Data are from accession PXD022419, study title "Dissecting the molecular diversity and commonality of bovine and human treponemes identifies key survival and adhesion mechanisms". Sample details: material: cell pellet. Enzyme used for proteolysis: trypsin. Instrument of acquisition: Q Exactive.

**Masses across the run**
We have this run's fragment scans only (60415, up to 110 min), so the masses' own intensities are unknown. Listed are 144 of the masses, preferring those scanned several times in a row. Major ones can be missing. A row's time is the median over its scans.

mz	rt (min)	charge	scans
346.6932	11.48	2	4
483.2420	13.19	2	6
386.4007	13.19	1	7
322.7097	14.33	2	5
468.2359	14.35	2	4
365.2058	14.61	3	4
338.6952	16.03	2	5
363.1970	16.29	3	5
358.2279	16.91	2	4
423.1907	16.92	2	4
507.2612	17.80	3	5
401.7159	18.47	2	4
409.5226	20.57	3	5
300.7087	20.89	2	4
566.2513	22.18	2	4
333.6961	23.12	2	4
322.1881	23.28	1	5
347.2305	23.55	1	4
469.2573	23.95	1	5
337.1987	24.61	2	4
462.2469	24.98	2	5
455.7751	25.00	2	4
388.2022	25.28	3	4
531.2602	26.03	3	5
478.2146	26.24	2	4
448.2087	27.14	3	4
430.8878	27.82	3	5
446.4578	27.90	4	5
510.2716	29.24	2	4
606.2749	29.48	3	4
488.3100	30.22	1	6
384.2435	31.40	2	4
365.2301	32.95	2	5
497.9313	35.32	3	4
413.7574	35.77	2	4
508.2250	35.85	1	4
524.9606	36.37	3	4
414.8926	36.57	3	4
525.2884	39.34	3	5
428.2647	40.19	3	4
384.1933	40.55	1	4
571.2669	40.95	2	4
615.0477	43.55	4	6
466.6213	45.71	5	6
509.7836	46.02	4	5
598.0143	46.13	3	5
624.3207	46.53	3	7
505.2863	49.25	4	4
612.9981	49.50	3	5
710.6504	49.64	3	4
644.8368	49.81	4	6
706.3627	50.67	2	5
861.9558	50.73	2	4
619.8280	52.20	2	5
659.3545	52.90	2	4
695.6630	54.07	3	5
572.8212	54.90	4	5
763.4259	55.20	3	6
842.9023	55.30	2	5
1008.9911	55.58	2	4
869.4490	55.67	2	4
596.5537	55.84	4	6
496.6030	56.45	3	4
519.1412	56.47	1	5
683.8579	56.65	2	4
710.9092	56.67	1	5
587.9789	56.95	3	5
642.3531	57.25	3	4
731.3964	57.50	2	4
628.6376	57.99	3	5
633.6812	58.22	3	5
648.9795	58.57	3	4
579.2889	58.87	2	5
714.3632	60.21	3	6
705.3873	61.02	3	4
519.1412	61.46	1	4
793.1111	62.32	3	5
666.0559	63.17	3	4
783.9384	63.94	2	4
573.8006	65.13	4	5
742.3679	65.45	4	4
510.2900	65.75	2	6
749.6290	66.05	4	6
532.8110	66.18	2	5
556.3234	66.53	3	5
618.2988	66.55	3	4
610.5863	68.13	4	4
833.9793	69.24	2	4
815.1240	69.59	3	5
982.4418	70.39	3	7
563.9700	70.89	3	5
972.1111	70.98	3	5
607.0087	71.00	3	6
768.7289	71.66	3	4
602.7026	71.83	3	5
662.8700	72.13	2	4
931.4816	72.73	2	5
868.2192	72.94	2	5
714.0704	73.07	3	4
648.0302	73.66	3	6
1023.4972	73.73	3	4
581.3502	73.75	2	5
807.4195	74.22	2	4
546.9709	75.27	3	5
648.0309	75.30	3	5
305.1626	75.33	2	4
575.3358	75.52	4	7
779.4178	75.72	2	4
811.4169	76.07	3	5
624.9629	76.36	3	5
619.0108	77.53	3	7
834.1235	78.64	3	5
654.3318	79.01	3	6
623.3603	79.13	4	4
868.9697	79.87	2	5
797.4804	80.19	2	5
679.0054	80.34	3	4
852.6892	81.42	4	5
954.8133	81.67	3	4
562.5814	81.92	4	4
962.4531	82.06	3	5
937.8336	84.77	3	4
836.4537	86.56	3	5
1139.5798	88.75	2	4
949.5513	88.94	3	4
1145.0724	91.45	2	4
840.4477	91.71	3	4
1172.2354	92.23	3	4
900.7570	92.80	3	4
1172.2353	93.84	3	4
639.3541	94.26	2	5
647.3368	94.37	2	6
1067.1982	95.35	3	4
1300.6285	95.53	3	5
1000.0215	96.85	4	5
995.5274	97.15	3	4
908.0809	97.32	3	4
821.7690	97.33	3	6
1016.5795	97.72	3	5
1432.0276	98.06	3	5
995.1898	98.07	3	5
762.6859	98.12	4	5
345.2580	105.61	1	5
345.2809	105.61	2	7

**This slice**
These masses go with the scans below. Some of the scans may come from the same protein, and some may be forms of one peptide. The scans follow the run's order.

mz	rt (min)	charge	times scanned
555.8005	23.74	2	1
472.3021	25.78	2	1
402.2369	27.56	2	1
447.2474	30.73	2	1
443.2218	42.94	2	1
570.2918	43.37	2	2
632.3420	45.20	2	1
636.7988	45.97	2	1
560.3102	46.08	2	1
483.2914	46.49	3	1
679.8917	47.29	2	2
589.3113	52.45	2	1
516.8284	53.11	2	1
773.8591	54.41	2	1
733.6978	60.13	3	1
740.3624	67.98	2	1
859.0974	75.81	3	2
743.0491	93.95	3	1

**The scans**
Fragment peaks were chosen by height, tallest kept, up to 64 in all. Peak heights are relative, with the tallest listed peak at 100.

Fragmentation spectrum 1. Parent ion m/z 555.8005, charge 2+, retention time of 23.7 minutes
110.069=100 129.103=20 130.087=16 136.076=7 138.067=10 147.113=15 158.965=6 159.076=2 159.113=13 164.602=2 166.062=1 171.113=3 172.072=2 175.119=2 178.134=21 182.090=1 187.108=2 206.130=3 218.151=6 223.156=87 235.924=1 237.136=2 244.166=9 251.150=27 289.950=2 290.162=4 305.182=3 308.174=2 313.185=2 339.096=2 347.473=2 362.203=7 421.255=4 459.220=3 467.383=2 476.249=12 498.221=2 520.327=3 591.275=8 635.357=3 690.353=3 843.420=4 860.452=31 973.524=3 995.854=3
Peak assignments:
110.069  imm H
223.156  a2
860.452  y9
251.150  b2
129.103  y1-H2O
130.087  y1-NH3
147.113  y1
476.249  y5
591.275  y6
362.203  y4
218.151  y2
421.255  b4
290.162  b3-H2O
843.420  y9-NH3
459.220  y5-NH3
305.182  y3
520.327  b5
690.353  y7
973.524  y10
635.357  b6
171.113  internal-IG
308.174  b3
159.076  internal-SA
172.072  internal-NG
Ranked matches: {"HIGLVDNGSAK": "99%"}
From: site-specific DNA-methyltransferase (adenine-specific) (FUT82_09290, A0AAE6M8B1, Treponema phagedenis)

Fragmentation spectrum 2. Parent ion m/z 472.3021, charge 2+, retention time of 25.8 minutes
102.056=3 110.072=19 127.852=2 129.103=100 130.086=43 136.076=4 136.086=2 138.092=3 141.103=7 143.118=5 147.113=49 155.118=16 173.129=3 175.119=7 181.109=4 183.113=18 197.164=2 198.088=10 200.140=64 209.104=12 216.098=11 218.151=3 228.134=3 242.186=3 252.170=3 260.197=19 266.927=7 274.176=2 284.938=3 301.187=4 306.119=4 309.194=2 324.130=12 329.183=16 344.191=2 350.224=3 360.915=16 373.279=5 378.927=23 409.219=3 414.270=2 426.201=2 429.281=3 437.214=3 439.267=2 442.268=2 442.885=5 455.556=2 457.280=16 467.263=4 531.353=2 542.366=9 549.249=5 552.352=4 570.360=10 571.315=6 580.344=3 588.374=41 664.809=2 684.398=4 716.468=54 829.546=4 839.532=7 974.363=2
Peak assignments:
129.103  y1-H2O
200.140  a2
716.468  y6
147.113  y1
130.086  y1-NH3
588.374  y5
260.197  y2
329.183  internal-TNI
457.280  b4
216.098  internal-TN
198.088  internal-TN-H2O
570.360  y5-H2O
571.315  b5
373.279  y3
829.546  y7
684.398  b6
350.224  y6-NH3++
429.281  a4
228.134  b2
242.186  y2-H2O
344.191  internal-KTN
439.267  b4-H2O
442.268  internal-TNIL
Ranked matches: {"NIKTNILK": "80%", "NLKGSALLK": "15%"}
The evidence is split between these peptides.
From: site-specific DNA-methyltransferase (adenine-specific) (FUT82_09290, A0AAE6M8B1, Treponema phagedenis), if the peptide is right

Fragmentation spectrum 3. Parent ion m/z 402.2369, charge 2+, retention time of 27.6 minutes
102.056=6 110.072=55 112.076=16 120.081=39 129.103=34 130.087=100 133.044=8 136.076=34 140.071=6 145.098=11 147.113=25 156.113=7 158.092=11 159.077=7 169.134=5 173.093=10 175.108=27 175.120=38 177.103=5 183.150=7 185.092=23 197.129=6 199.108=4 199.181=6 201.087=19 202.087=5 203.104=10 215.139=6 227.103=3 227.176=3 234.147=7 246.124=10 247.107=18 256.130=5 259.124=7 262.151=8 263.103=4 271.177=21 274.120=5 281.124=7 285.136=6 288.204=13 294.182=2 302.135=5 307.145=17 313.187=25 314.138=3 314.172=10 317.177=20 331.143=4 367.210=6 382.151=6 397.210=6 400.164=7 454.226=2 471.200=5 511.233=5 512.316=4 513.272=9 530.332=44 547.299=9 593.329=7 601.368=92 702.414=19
Peak assignments:
601.368  y5
530.332  y4
175.120  y1
175.108  a2
185.092  b2-H2O
271.177  y2-NH3
702.414  y6
288.204  y2
158.092  y1-NH3
314.172  internal-AEI
203.104  b2
102.056  imm E
256.130  b3-H2O
302.135  internal-TAE
Ranked matches: {"TTAEILR": "99%"}
From: site-specific DNA-methyltransferase (adenine-specific) (FUT82_09290, A0AAE6M8B1, Treponema phagedenis)

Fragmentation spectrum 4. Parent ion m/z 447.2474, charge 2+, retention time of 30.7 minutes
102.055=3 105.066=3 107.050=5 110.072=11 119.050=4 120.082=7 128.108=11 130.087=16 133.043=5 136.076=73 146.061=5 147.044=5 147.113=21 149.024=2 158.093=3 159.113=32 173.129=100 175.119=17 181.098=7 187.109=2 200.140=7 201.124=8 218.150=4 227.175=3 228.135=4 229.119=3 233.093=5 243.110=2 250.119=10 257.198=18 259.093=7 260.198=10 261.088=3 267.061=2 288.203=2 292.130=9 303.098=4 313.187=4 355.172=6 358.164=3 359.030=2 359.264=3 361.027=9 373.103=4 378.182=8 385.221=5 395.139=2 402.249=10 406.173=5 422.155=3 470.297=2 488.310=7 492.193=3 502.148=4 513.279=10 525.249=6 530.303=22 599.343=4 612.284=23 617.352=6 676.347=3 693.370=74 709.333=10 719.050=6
Peak assignments:
173.129  a2
693.370  y5
136.076  imm Y
530.303  y4
175.119  y1
402.249  y3
513.279  y4-NH3
292.130  internal-YQ
201.124  b2
200.140  internal-NI-CO
406.173  internal-YQN
385.221  y3-NH3
228.135  internal-NI
676.347  y5-NH3
158.093  y1-NH3
288.203  y2
243.110  internal-QN
Ranked matches: {"SIYQNIR": "99%"}
From: site-specific DNA-methyltransferase (adenine-specific) (FUT82_09290, A0AAE6M8B1, Treponema phagedenis)
Another precursor seems to contribute: SVPSFC[+57.0215]AK [z=2] - y1 147.113, b2 187.109, y2 218.150, y3 378.182, y4 525.249, y5 612.284, y6 709.333

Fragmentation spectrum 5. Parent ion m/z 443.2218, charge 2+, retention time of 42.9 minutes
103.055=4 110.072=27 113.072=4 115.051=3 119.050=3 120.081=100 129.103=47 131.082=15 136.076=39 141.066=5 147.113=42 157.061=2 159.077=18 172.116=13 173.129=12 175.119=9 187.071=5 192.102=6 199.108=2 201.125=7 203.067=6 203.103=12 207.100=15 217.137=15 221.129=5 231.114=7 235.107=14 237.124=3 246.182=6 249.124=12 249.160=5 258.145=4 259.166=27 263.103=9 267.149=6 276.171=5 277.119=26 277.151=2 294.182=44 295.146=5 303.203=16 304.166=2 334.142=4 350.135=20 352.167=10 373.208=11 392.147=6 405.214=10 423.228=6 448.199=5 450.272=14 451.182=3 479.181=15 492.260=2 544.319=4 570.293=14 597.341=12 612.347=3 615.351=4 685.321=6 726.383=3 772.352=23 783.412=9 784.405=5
Peak assignments:
120.081  imm F
129.103  y1-H2O
294.182  y2
147.113  y1
772.352  y6
350.135  internal-SDF
479.181  internal-SDFE
570.293  y4
173.129  a2
405.214  y3-H2O
201.125  b2
392.147  internal-DFE
685.321  y5
423.228  y3
276.171  y2-H2O
Ranked matches: {"ISDFEFK": "98%"}
From: Helicase HerA-like C-terminal domain-containing protein (TPHV1_260029, A0A0B7GYN9, Treponema phagedenis)
Another precursor seems to contribute: TGEFFGVK [z=2] - b2 159.077, y2 246.182, y3 303.203, y4 450.272, y5 597.341, y6 726.383

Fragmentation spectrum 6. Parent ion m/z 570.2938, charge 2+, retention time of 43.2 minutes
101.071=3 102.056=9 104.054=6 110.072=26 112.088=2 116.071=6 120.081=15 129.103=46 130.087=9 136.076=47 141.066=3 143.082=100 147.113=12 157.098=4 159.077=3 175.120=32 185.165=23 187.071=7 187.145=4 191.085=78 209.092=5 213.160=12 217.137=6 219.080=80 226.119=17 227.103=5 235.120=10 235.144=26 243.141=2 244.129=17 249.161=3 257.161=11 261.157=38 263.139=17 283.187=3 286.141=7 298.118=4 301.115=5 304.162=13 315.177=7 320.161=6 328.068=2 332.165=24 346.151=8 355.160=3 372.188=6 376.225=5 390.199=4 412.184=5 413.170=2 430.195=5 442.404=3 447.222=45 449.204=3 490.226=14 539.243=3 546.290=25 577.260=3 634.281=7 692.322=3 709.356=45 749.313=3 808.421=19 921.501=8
Peak assignments:
219.080  b2
191.085  a2
136.076  imm Y
129.103  y1-H2O
447.222  y4
709.356  y6
261.157  y2
235.144  internal-VY-CO
546.290  y5
332.165  b3
185.165  internal-LV-CO
808.421  y7
263.139  internal-VY
244.129  y2-NH3
213.160  internal-LV
147.113  y1
130.087  y1-NH3
102.056  imm E
921.501  y8
286.141  internal-VGE
187.071  internal-GE
372.188  y3-H2O
104.054  imm M
320.161  internal-YVG
430.195  y4-NH3
301.115  internal-GEN
376.225  internal-LVY
390.199  y3
157.098  internal-VG
449.204  internal-YVGE
159.077  internal-GE-CO
692.322  y6-NH3
Ranked matches: {"SMLVYVGENK": "99%"}
From: Helicase HerA-like C-terminal domain-containing protein (TPHV1_260029, A0A0B7GYN9, Treponema phagedenis)

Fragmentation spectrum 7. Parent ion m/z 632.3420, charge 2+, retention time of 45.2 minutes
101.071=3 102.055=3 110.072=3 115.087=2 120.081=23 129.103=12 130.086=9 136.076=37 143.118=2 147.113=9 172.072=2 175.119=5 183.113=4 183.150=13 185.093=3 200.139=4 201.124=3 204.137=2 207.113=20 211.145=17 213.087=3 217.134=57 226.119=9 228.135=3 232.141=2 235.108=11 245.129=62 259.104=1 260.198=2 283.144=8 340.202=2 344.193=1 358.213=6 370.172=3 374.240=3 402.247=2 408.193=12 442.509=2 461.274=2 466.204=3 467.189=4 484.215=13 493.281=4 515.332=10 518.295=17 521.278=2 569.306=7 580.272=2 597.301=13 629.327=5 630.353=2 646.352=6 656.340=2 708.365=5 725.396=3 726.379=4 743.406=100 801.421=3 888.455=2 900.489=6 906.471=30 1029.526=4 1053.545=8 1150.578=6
Peak assignments:
743.406  y7
245.129  internal-PF
217.134  internal-PF-CO
136.076  imm Y
906.471  y8
120.081  imm F
518.295  y5
211.145  b2
484.215  internal-PQGSN
597.301  internal-PQGSNI
183.150  a2
129.103  y1-H2O
408.193  internal-PFY
226.119  internal-PQ
147.113  y1
130.086  y1-NH3
1053.545  y9
646.352  y6
358.213  b3
629.327  y6-NH3
493.281  a4
200.139  internal-NI-CO
726.379  y7-NH3
101.071  imm Q
374.240  y3
228.135  internal-NI
370.172  internal-PQGS
725.396  y7-H2O
521.278  b4
340.202  b3-H2O
260.198  y2
888.455  y8-H2O
461.274  y4
259.104  internal-GSN
Ranked matches: {"IPFYPQGSNIK": "99%"}
From: site-specific DNA-methyltransferase (adenine-specific) (FUT82_09290, A0AAE6M8B1, Treponema phagedenis)

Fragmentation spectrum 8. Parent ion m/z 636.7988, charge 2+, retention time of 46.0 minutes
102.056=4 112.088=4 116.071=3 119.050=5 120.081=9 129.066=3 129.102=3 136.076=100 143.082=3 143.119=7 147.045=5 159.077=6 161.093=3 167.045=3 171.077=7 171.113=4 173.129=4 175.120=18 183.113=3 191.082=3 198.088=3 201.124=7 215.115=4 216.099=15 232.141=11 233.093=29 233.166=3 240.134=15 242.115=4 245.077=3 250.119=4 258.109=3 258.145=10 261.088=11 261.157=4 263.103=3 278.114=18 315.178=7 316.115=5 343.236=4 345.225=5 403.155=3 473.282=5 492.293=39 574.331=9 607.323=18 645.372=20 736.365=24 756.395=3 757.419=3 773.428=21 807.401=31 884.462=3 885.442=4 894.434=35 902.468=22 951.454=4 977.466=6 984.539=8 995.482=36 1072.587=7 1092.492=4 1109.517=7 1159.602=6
Peak assignments:
136.076  imm Y
492.293  y4
995.482  y9
894.434  y8
807.401  y7
736.365  y6
607.323  y5
175.120  y1
278.114  b2
216.099  internal-NT
261.088  b2-NH3
232.141  y2
120.081  imm F
1109.517  y10
143.119  internal-LG-CO
159.077  internal-SA
977.466  y9-H2O
316.115  internal-AED
345.225  y3
250.119  a2
102.056  imm E
112.088  imm R-NH3
1092.492  y10-NH3
215.115  y2-NH3
171.113  internal-LG
245.077  internal-ED
198.088  internal-NT-H2O
263.103  internal-DF
Ranked matches: {"YNTSAEDFLGR": "99%"}
From: site-specific DNA-methyltransferase (adenine-specific) (FUT82_09290, A0AAE6M8B1, Treponema phagedenis)
Another precursor seems to contribute: LSGLEQATNALR [z=2] - b2 201.124, b3 258.145, y4 473.282, y5 574.331, y6 645.372, y7 773.428, y8 902.468

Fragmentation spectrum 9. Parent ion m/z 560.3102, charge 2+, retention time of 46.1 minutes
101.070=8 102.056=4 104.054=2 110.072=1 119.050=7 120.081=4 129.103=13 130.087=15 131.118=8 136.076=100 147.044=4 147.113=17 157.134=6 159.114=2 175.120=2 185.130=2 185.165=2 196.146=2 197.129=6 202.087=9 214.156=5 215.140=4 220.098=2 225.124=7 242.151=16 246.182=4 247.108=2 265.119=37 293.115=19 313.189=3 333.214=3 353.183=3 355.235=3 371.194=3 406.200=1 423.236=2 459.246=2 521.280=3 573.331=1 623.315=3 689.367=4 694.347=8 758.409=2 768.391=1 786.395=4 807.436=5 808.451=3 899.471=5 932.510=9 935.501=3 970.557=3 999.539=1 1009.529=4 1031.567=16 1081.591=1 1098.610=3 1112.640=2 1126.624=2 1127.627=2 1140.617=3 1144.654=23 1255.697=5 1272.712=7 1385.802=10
Peak assignments:
1031.567  y9-NH3
101.070  imm Q
694.347  y6
157.134  a2
807.436  y7
120.081  imm F
102.056  imm E
935.501  y8
313.189  b3
623.315  y5
423.236  y3
175.120  y1
185.130  b2
459.246  y8-H2O++
Ranked matches: {"AIQLAAETFR": "90%"}
From: Helicase HerA-like C-terminal domain-containing protein (TPHV1_260029, A0A0B7GYN9, Treponema phagedenis)
Another precursor seems to contribute: YELQLVSRPAGMSVK [z=3] - y1 147.113, y2 246.182, b2 293.115, y3 333.214, b3 406.200, y5 521.280, y7 689.367, y11 1144.654, y12 1272.712, y13 1385.802

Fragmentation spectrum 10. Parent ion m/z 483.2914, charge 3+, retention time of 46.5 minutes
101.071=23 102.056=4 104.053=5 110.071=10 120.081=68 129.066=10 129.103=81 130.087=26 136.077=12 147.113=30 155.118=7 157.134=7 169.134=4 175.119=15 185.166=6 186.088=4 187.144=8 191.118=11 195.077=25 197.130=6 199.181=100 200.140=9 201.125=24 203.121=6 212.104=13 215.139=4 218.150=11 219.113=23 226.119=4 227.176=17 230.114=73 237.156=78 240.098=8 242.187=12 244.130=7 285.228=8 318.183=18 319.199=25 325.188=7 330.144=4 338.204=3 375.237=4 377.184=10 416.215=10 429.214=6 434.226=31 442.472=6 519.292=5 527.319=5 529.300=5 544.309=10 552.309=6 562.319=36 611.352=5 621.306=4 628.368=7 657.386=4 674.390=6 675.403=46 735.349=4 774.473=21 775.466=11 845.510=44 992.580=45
Peak assignments:
199.181  a2
129.103  y1-H2O
230.114  internal-TQ
120.081  imm F
675.403  y6
992.580  y9
845.510  y8
562.319  y5
434.226  y4
147.113  y1
130.087  y1-NH3
319.199  y3
201.125  y2-NH3
219.113  internal-FA
101.071  imm Q
774.473  y7
318.183  internal-FAV
227.176  b2
212.104  internal-TQ-H2O
242.187  internal-IK
191.118  internal-FA-CO
218.150  y2
544.309  y5-H2O
416.215  y4-H2O
377.184  internal-TQF
200.140  y2-H2O
187.144  internal-LT-CO
244.130  internal-KD
552.309  y10-NH3++
674.390  b6
197.130  internal-LT-H2O
611.352  y11++
657.386  y6-H2O
215.139  internal-LT
338.204  y6++
Ranked matches: {"LLTQFAVIKDTAK": "99%"}
From: site-specific DNA-methyltransferase (adenine-specific) (FUT82_09290, A0AAE6M8B1, Treponema phagedenis)

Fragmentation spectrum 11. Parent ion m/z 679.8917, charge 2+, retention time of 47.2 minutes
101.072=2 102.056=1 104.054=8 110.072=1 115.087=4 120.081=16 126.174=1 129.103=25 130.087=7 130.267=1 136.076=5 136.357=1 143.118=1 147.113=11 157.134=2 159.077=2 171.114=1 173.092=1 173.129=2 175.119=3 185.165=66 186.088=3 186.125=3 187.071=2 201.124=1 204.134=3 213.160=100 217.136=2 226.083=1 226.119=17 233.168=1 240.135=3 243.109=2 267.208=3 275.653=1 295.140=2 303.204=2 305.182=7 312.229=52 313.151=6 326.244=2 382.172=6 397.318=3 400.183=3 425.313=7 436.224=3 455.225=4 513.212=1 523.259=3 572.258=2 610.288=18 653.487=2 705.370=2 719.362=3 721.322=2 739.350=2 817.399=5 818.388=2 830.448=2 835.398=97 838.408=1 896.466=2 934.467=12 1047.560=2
Peak assignments:
213.160  b2
835.398  y8
185.165  a2
312.229  b3
129.103  y1-H2O
610.288  y6
226.119  internal-PQ
934.467  y9
147.113  y1
104.054  imm M
425.313  b4
305.182  y3
130.087  y1-NH3
313.151  internal-PQS
523.259  y5
436.224  y4
204.134  y2
397.318  a4
400.183  internal-PQSS
186.125  y2-H2O
295.140  internal-PQS-H2O
1047.560  y10
721.322  y7-NH3
101.072  imm Q
159.077  internal-TG
326.244  internal-IVI
Ranked matches: {"VIVIVPQSSMTGK": "99%"}
From: site-specific DNA-methyltransferase (adenine-specific) (FUT82_09290, A0AAE6M8B1, Treponema phagedenis)

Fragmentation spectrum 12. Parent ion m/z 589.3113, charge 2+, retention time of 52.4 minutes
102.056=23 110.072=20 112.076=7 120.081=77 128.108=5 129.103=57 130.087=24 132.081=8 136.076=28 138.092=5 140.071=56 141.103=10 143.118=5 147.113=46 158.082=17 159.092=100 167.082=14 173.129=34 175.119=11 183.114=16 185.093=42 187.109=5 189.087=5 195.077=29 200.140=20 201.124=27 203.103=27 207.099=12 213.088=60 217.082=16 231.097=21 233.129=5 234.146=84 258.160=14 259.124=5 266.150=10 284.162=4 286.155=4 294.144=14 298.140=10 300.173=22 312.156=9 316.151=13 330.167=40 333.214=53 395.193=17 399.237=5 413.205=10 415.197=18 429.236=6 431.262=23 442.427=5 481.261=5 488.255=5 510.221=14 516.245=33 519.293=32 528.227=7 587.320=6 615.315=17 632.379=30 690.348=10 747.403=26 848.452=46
Peak assignments:
159.092  imm W
234.146  y2
213.088  b2-H2O
129.103  y1-H2O
333.214  y3
848.452  y7
147.113  y1
330.167  b3
173.129  internal-TV-CO
516.245  internal-TDLW
519.293  y4
632.379  y5
203.103  a2
201.124  internal-TV
747.403  y6
130.087  y1-NH3
102.056  a1
300.173  internal-LW
231.097  b2
415.197  internal-DLW
217.082  internal-TD
183.114  internal-TV-H2O
258.160  internal-WV-CO
316.151  internal-VTD
413.205  b4-H2O
298.140  internal-VTD-H2O
312.156  b3-H2O
528.227  b5-H2O
429.236  internal-VTDL
399.237  internal-LWV
189.087  internal-TD-CO
187.109  internal-VS
286.155  internal-WV
Ranked matches: {"ETVTDLWVSK": "99%"}
From: site-specific DNA-methyltransferase (adenine-specific) (FUT82_09290, A0AAE6M8B1, Treponema phagedenis)

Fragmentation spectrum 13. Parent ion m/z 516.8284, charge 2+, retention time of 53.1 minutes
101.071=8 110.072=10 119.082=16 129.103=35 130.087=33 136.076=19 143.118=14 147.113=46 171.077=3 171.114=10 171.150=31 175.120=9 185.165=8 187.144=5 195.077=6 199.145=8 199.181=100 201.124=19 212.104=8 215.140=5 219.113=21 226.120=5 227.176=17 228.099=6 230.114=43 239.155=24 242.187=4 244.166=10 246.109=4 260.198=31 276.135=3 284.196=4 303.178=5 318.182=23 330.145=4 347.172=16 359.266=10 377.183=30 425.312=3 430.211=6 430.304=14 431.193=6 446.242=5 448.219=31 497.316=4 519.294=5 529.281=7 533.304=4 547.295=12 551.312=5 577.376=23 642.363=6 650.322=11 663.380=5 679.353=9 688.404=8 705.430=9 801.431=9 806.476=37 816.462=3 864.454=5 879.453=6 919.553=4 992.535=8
Compared with scan 10, this peptide measures about 415.21 Da lighter. The peaks in common include scan 10's b2 and y1. Shifted by that mass: scan 10's y6 to 260.198 (y2 here), y7 to 359.266 (y3 here), y8 to 430.304 (y4 here), y9 to 577.376 (y5 here).
Peak assignments:
199.181  a2
147.113  y1
806.476  y7
129.103  y1-H2O
130.087  y1-NH3
448.219  internal-TQFA
260.198  y2
377.183  internal-TQF
577.376  y5
318.182  internal-FAV
227.176  b2
347.172  internal-QFA
430.304  y4
359.266  y3
705.430  y6
688.404  y6-NH3
101.071  imm Q
446.242  internal-QFAV
242.187  y2-H2O
284.196  internal-AVI
Ranked matches: {"LLTQFAVIK": "99%"}
From: site-specific DNA-methyltransferase (adenine-specific) (FUT82_09290, A0AAE6M8B1, Treponema phagedenis)

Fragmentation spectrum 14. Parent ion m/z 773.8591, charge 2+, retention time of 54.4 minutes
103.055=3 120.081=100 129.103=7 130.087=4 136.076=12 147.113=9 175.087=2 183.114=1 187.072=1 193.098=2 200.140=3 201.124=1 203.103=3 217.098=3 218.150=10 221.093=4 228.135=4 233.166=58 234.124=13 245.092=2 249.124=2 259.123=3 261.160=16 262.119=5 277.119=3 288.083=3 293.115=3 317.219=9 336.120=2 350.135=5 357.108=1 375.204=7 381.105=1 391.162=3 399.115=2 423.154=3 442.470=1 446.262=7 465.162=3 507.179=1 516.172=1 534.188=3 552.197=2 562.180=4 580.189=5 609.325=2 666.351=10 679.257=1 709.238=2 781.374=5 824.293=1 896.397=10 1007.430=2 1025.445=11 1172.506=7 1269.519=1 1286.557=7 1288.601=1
Peak assignments:
120.081  imm F
233.166  a2
261.160  b2
234.124  internal-NF-CO
136.076  imm Y
1025.445  y9
896.397  y8
218.150  y2
666.351  y6
317.219  y3
147.113  y1
1286.557  y11
446.262  y4
1172.506  y10
129.103  y1-H2O
375.204  b3
262.119  internal-NF
781.374  y7
350.135  internal-GYE
130.087  y1-NH3
228.135  internal-IN
221.093  internal-GY
391.162  internal-NFE
200.140  y2-H2O
288.083  internal-DDG
277.119  internal-FE
293.115  internal-YE
465.162  internal-DGYE
1007.430  y9-H2O
193.098  internal-GY-CO
336.120  internal-DGY
249.124  internal-FE-CO
609.325  y5
1269.519  y11-NH3
201.124  y2-NH3
Ranked matches: {"FINFEDDGYEVAK": "99%"}
From: site-specific DNA-methyltransferase (adenine-specific) (FUT82_09290, A0AAE6M8B1, Treponema phagedenis)

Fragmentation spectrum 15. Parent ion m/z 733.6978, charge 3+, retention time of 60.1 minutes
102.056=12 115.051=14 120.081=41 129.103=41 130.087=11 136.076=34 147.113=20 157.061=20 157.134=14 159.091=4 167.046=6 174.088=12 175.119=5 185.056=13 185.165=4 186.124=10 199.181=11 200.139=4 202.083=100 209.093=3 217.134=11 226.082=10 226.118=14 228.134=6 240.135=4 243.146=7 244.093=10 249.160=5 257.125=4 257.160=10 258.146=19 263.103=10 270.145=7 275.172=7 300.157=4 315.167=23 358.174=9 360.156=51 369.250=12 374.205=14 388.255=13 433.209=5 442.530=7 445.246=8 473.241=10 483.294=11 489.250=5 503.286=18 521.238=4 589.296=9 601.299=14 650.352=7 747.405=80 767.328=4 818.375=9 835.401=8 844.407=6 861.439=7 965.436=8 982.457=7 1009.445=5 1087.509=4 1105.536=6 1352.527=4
Peak assignments:
202.083  b2
747.405  y6
360.156  internal-PFD
120.081  imm F
129.103  y1-H2O
136.076  imm Y
315.167  b3
147.113  y1
258.146  y2-NH3
503.286  y4
374.205  y6++
601.299  internal-PFDLQ
185.056  b2-NH3
388.255  y3
174.088  a2
102.056  imm E
130.087  y1-NH3
244.093  internal-NE
263.103  internal-DF
226.082  internal-NE-H2O
257.160  y2-H2O
473.241  internal-PFDL
358.174  internal-NKD
818.375  b7-NH3
835.401  b7
965.436  b8-NH3
243.146  internal-NK
650.352  y5
275.172  y2
861.439  y7
982.457  b8
228.134  internal-NL
521.238  internal-YNKD
200.139  internal-NL-CO
1087.509  y9-NH3
Ranked matches: {"SNLYNKDFLNENPFDLQK": "99%"}
From: site-specific DNA-methyltransferase (adenine-specific) (FUT82_09290, A0AAE6M8B1, Treponema phagedenis)

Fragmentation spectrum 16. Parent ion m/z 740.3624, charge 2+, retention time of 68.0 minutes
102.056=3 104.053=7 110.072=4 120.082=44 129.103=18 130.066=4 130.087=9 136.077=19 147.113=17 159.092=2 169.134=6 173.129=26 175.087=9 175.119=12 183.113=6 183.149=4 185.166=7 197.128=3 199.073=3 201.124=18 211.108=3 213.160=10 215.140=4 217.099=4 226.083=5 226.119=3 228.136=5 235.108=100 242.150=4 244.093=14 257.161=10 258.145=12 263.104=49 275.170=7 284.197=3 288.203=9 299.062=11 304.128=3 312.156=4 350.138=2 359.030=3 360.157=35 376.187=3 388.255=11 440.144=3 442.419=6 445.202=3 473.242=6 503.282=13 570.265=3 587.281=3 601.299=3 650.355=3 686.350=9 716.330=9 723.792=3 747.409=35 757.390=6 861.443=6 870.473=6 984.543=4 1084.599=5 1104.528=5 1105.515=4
Against scan 15, this peptide measures about 719.36 Da lighter. Recurring here: scan 15's y1, y2, y3, y4, y5, y6 and y7. Shifted by that mass: that scan's b8 to 263.104 (b2 here).
Peak assignments:
235.108  a2
263.104  b2
120.082  imm F
360.157  internal-PFD
747.409  y6
129.103  y1-H2O
147.113  y1
244.093  internal-NE
503.282  y4
258.145  y2-NH3
388.255  y3
257.161  y2-H2O
130.087  y1-NH3
275.170  y2
473.242  internal-PFDL
861.443  y7
226.083  internal-NE-H2O
1104.528  y9
228.136  internal-LN
242.150  internal-LQ
102.056  imm E
650.355  y5
376.187  b3
601.299  internal-PFDLQ
Ranked matches: {"DFLNENPFDLQK": "99%"}
From: site-specific DNA-methyltransferase (adenine-specific) (FUT82_09290, A0AAE6M8B1, Treponema phagedenis)

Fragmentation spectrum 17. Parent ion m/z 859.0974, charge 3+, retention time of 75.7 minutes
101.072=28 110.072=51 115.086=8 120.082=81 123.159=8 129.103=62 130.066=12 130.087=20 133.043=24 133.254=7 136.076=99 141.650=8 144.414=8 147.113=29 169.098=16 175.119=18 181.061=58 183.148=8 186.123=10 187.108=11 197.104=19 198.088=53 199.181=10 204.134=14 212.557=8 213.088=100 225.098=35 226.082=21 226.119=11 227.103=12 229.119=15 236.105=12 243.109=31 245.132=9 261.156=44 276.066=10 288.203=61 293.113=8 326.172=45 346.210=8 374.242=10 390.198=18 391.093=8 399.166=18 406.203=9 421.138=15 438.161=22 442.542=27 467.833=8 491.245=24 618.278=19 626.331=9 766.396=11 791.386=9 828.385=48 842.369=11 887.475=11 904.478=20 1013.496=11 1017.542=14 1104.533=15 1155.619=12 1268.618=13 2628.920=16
Peak assignments:
213.088  internal-PD
136.076  imm Y
120.082  imm F
129.103  y1-H2O
110.072  imm H
326.172  internal-PDL
261.156  y3
225.098  b2-H2O
243.109  b2
147.113  y1
101.072  a1
491.245  y5
438.161  b4-NH3
226.082  b2-NH3
130.087  y1-NH3
904.478  y9
618.278  internal-PDLYE
390.198  y4
229.119  internal-DL
204.134  y2
842.369  b7-H2O
766.396  y14++
187.108  y2-NH3
186.123  y2-H2O
791.386  y8
293.113  internal-YE
Ranked matches: {"QNPDLYEIAFTEHLLNSVTEGGK": "90%"}
From: site-specific DNA-methyltransferase (adenine-specific) (FUT82_09290, A0AAE6M8B1, Treponema phagedenis)

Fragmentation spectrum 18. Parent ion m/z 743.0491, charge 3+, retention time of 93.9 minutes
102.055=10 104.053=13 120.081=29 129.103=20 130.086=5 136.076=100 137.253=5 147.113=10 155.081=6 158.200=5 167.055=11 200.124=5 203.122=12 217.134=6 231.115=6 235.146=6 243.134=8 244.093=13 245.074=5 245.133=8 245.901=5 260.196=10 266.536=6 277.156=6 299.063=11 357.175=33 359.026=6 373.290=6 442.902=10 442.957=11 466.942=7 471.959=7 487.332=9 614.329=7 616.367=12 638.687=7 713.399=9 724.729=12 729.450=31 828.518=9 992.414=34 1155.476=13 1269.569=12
Peak assignments:
136.076  imm Y
992.414  b8
357.175  internal-IEN
729.450  y6
120.081  imm F
129.103  y1-H2O
104.053  imm M
1155.476  b9
244.093  internal-EN
203.122  internal-MV-CO
616.367  y5
260.196  y2
147.113  y1
102.055  imm E
487.332  y4
828.518  y7
243.134  internal-LE
245.133  internal-IM
277.156  internal-YI
231.115  internal-MV
130.086  y1-NH3
245.074  internal-ED
Ranked matches: {"KLEDDFDEYIMVIENIIK": "90%"}
From: Complement C3 (C3, Q2UVX4, Bos taurus), a common contaminant

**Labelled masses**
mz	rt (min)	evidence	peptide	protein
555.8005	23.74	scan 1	HIGLVDNGSAK	site-specific DNA-methyltransferase (adenine-specific) (A0AAE6M8B1)
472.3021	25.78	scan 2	NIKTNILK (uncertain)	site-specific DNA-methyltransferase (adenine-specific) (A0AAE6M8B1), if the peptide is right
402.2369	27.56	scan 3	TTAEILR	site-specific DNA-methyltransferase (adenine-specific) (A0AAE6M8B1)
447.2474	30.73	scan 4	SIYQNIR	site-specific DNA-methyltransferase (adenine-specific) (A0AAE6M8B1)
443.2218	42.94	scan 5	ISDFEFK	Helicase HerA-like C-terminal domain-containing protein (A0A0B7GYN9)
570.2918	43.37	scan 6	SMLVYVGENK	Helicase HerA-like C-terminal domain-containing protein (A0A0B7GYN9)
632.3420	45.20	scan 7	IPFYPQGSNIK	site-specific DNA-methyltransferase (adenine-specific) (A0AAE6M8B1)
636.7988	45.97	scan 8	YNTSAEDFLGR	site-specific DNA-methyltransferase (adenine-specific) (A0AAE6M8B1)
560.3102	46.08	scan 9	AIQLAAETFR	Helicase HerA-like C-terminal domain-containing protein (A0A0B7GYN9)
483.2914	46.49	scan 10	LLTQFAVIKDTAK	site-specific DNA-methyltransferase (adenine-specific) (A0AAE6M8B1)
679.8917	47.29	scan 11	VIVIVPQSSMTGK	site-specific DNA-methyltransferase (adenine-specific) (A0AAE6M8B1)
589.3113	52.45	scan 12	ETVTDLWVSK	site-specific DNA-methyltransferase (adenine-specific) (A0AAE6M8B1)
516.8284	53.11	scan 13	LLTQFAVIK	site-specific DNA-methyltransferase (adenine-specific) (A0AAE6M8B1)
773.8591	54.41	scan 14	FINFEDDGYEVAK	site-specific DNA-methyltransferase (adenine-specific) (A0AAE6M8B1)
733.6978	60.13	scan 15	SNLYNKDFLNENPFDLQK	site-specific DNA-methyltransferase (adenine-specific) (A0AAE6M8B1)
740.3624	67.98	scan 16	DFLNENPFDLQK	site-specific DNA-methyltransferase (adenine-specific) (A0AAE6M8B1)
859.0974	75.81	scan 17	QNPDLYEIAFTEHLLNSVTEGGK	site-specific DNA-methyltransferase (adenine-specific) (A0AAE6M8B1)
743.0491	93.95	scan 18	KLEDDFDEYIMVIENIIK	C3 of Bos taurus, a contaminant

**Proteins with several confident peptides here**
- Scans 1, 3, 4, 7, 8, 10, 11, 12, 13, 14, 15, 16 and 17: 13 peptides of site-specific DNA-methyltransferase (adenine-specific) (FUT82_09290, A0AAE6M8B1, Treponema phagedenis). These scans cover residues 5-14, 21-31, 173-179, 257-269, 292-309, 411-428, 446-481 and 535-558 of its 661 residues. Scan 2 may belong here too.
- Scans 5, 6 and 9: 3 peptides of Helicase HerA-like C-terminal domain-containing protein (TPHV1_260029, A0A0B7GYN9, Treponema phagedenis). These scans cover residues 88-94, 159-168 and 336-345 of its 519 residues.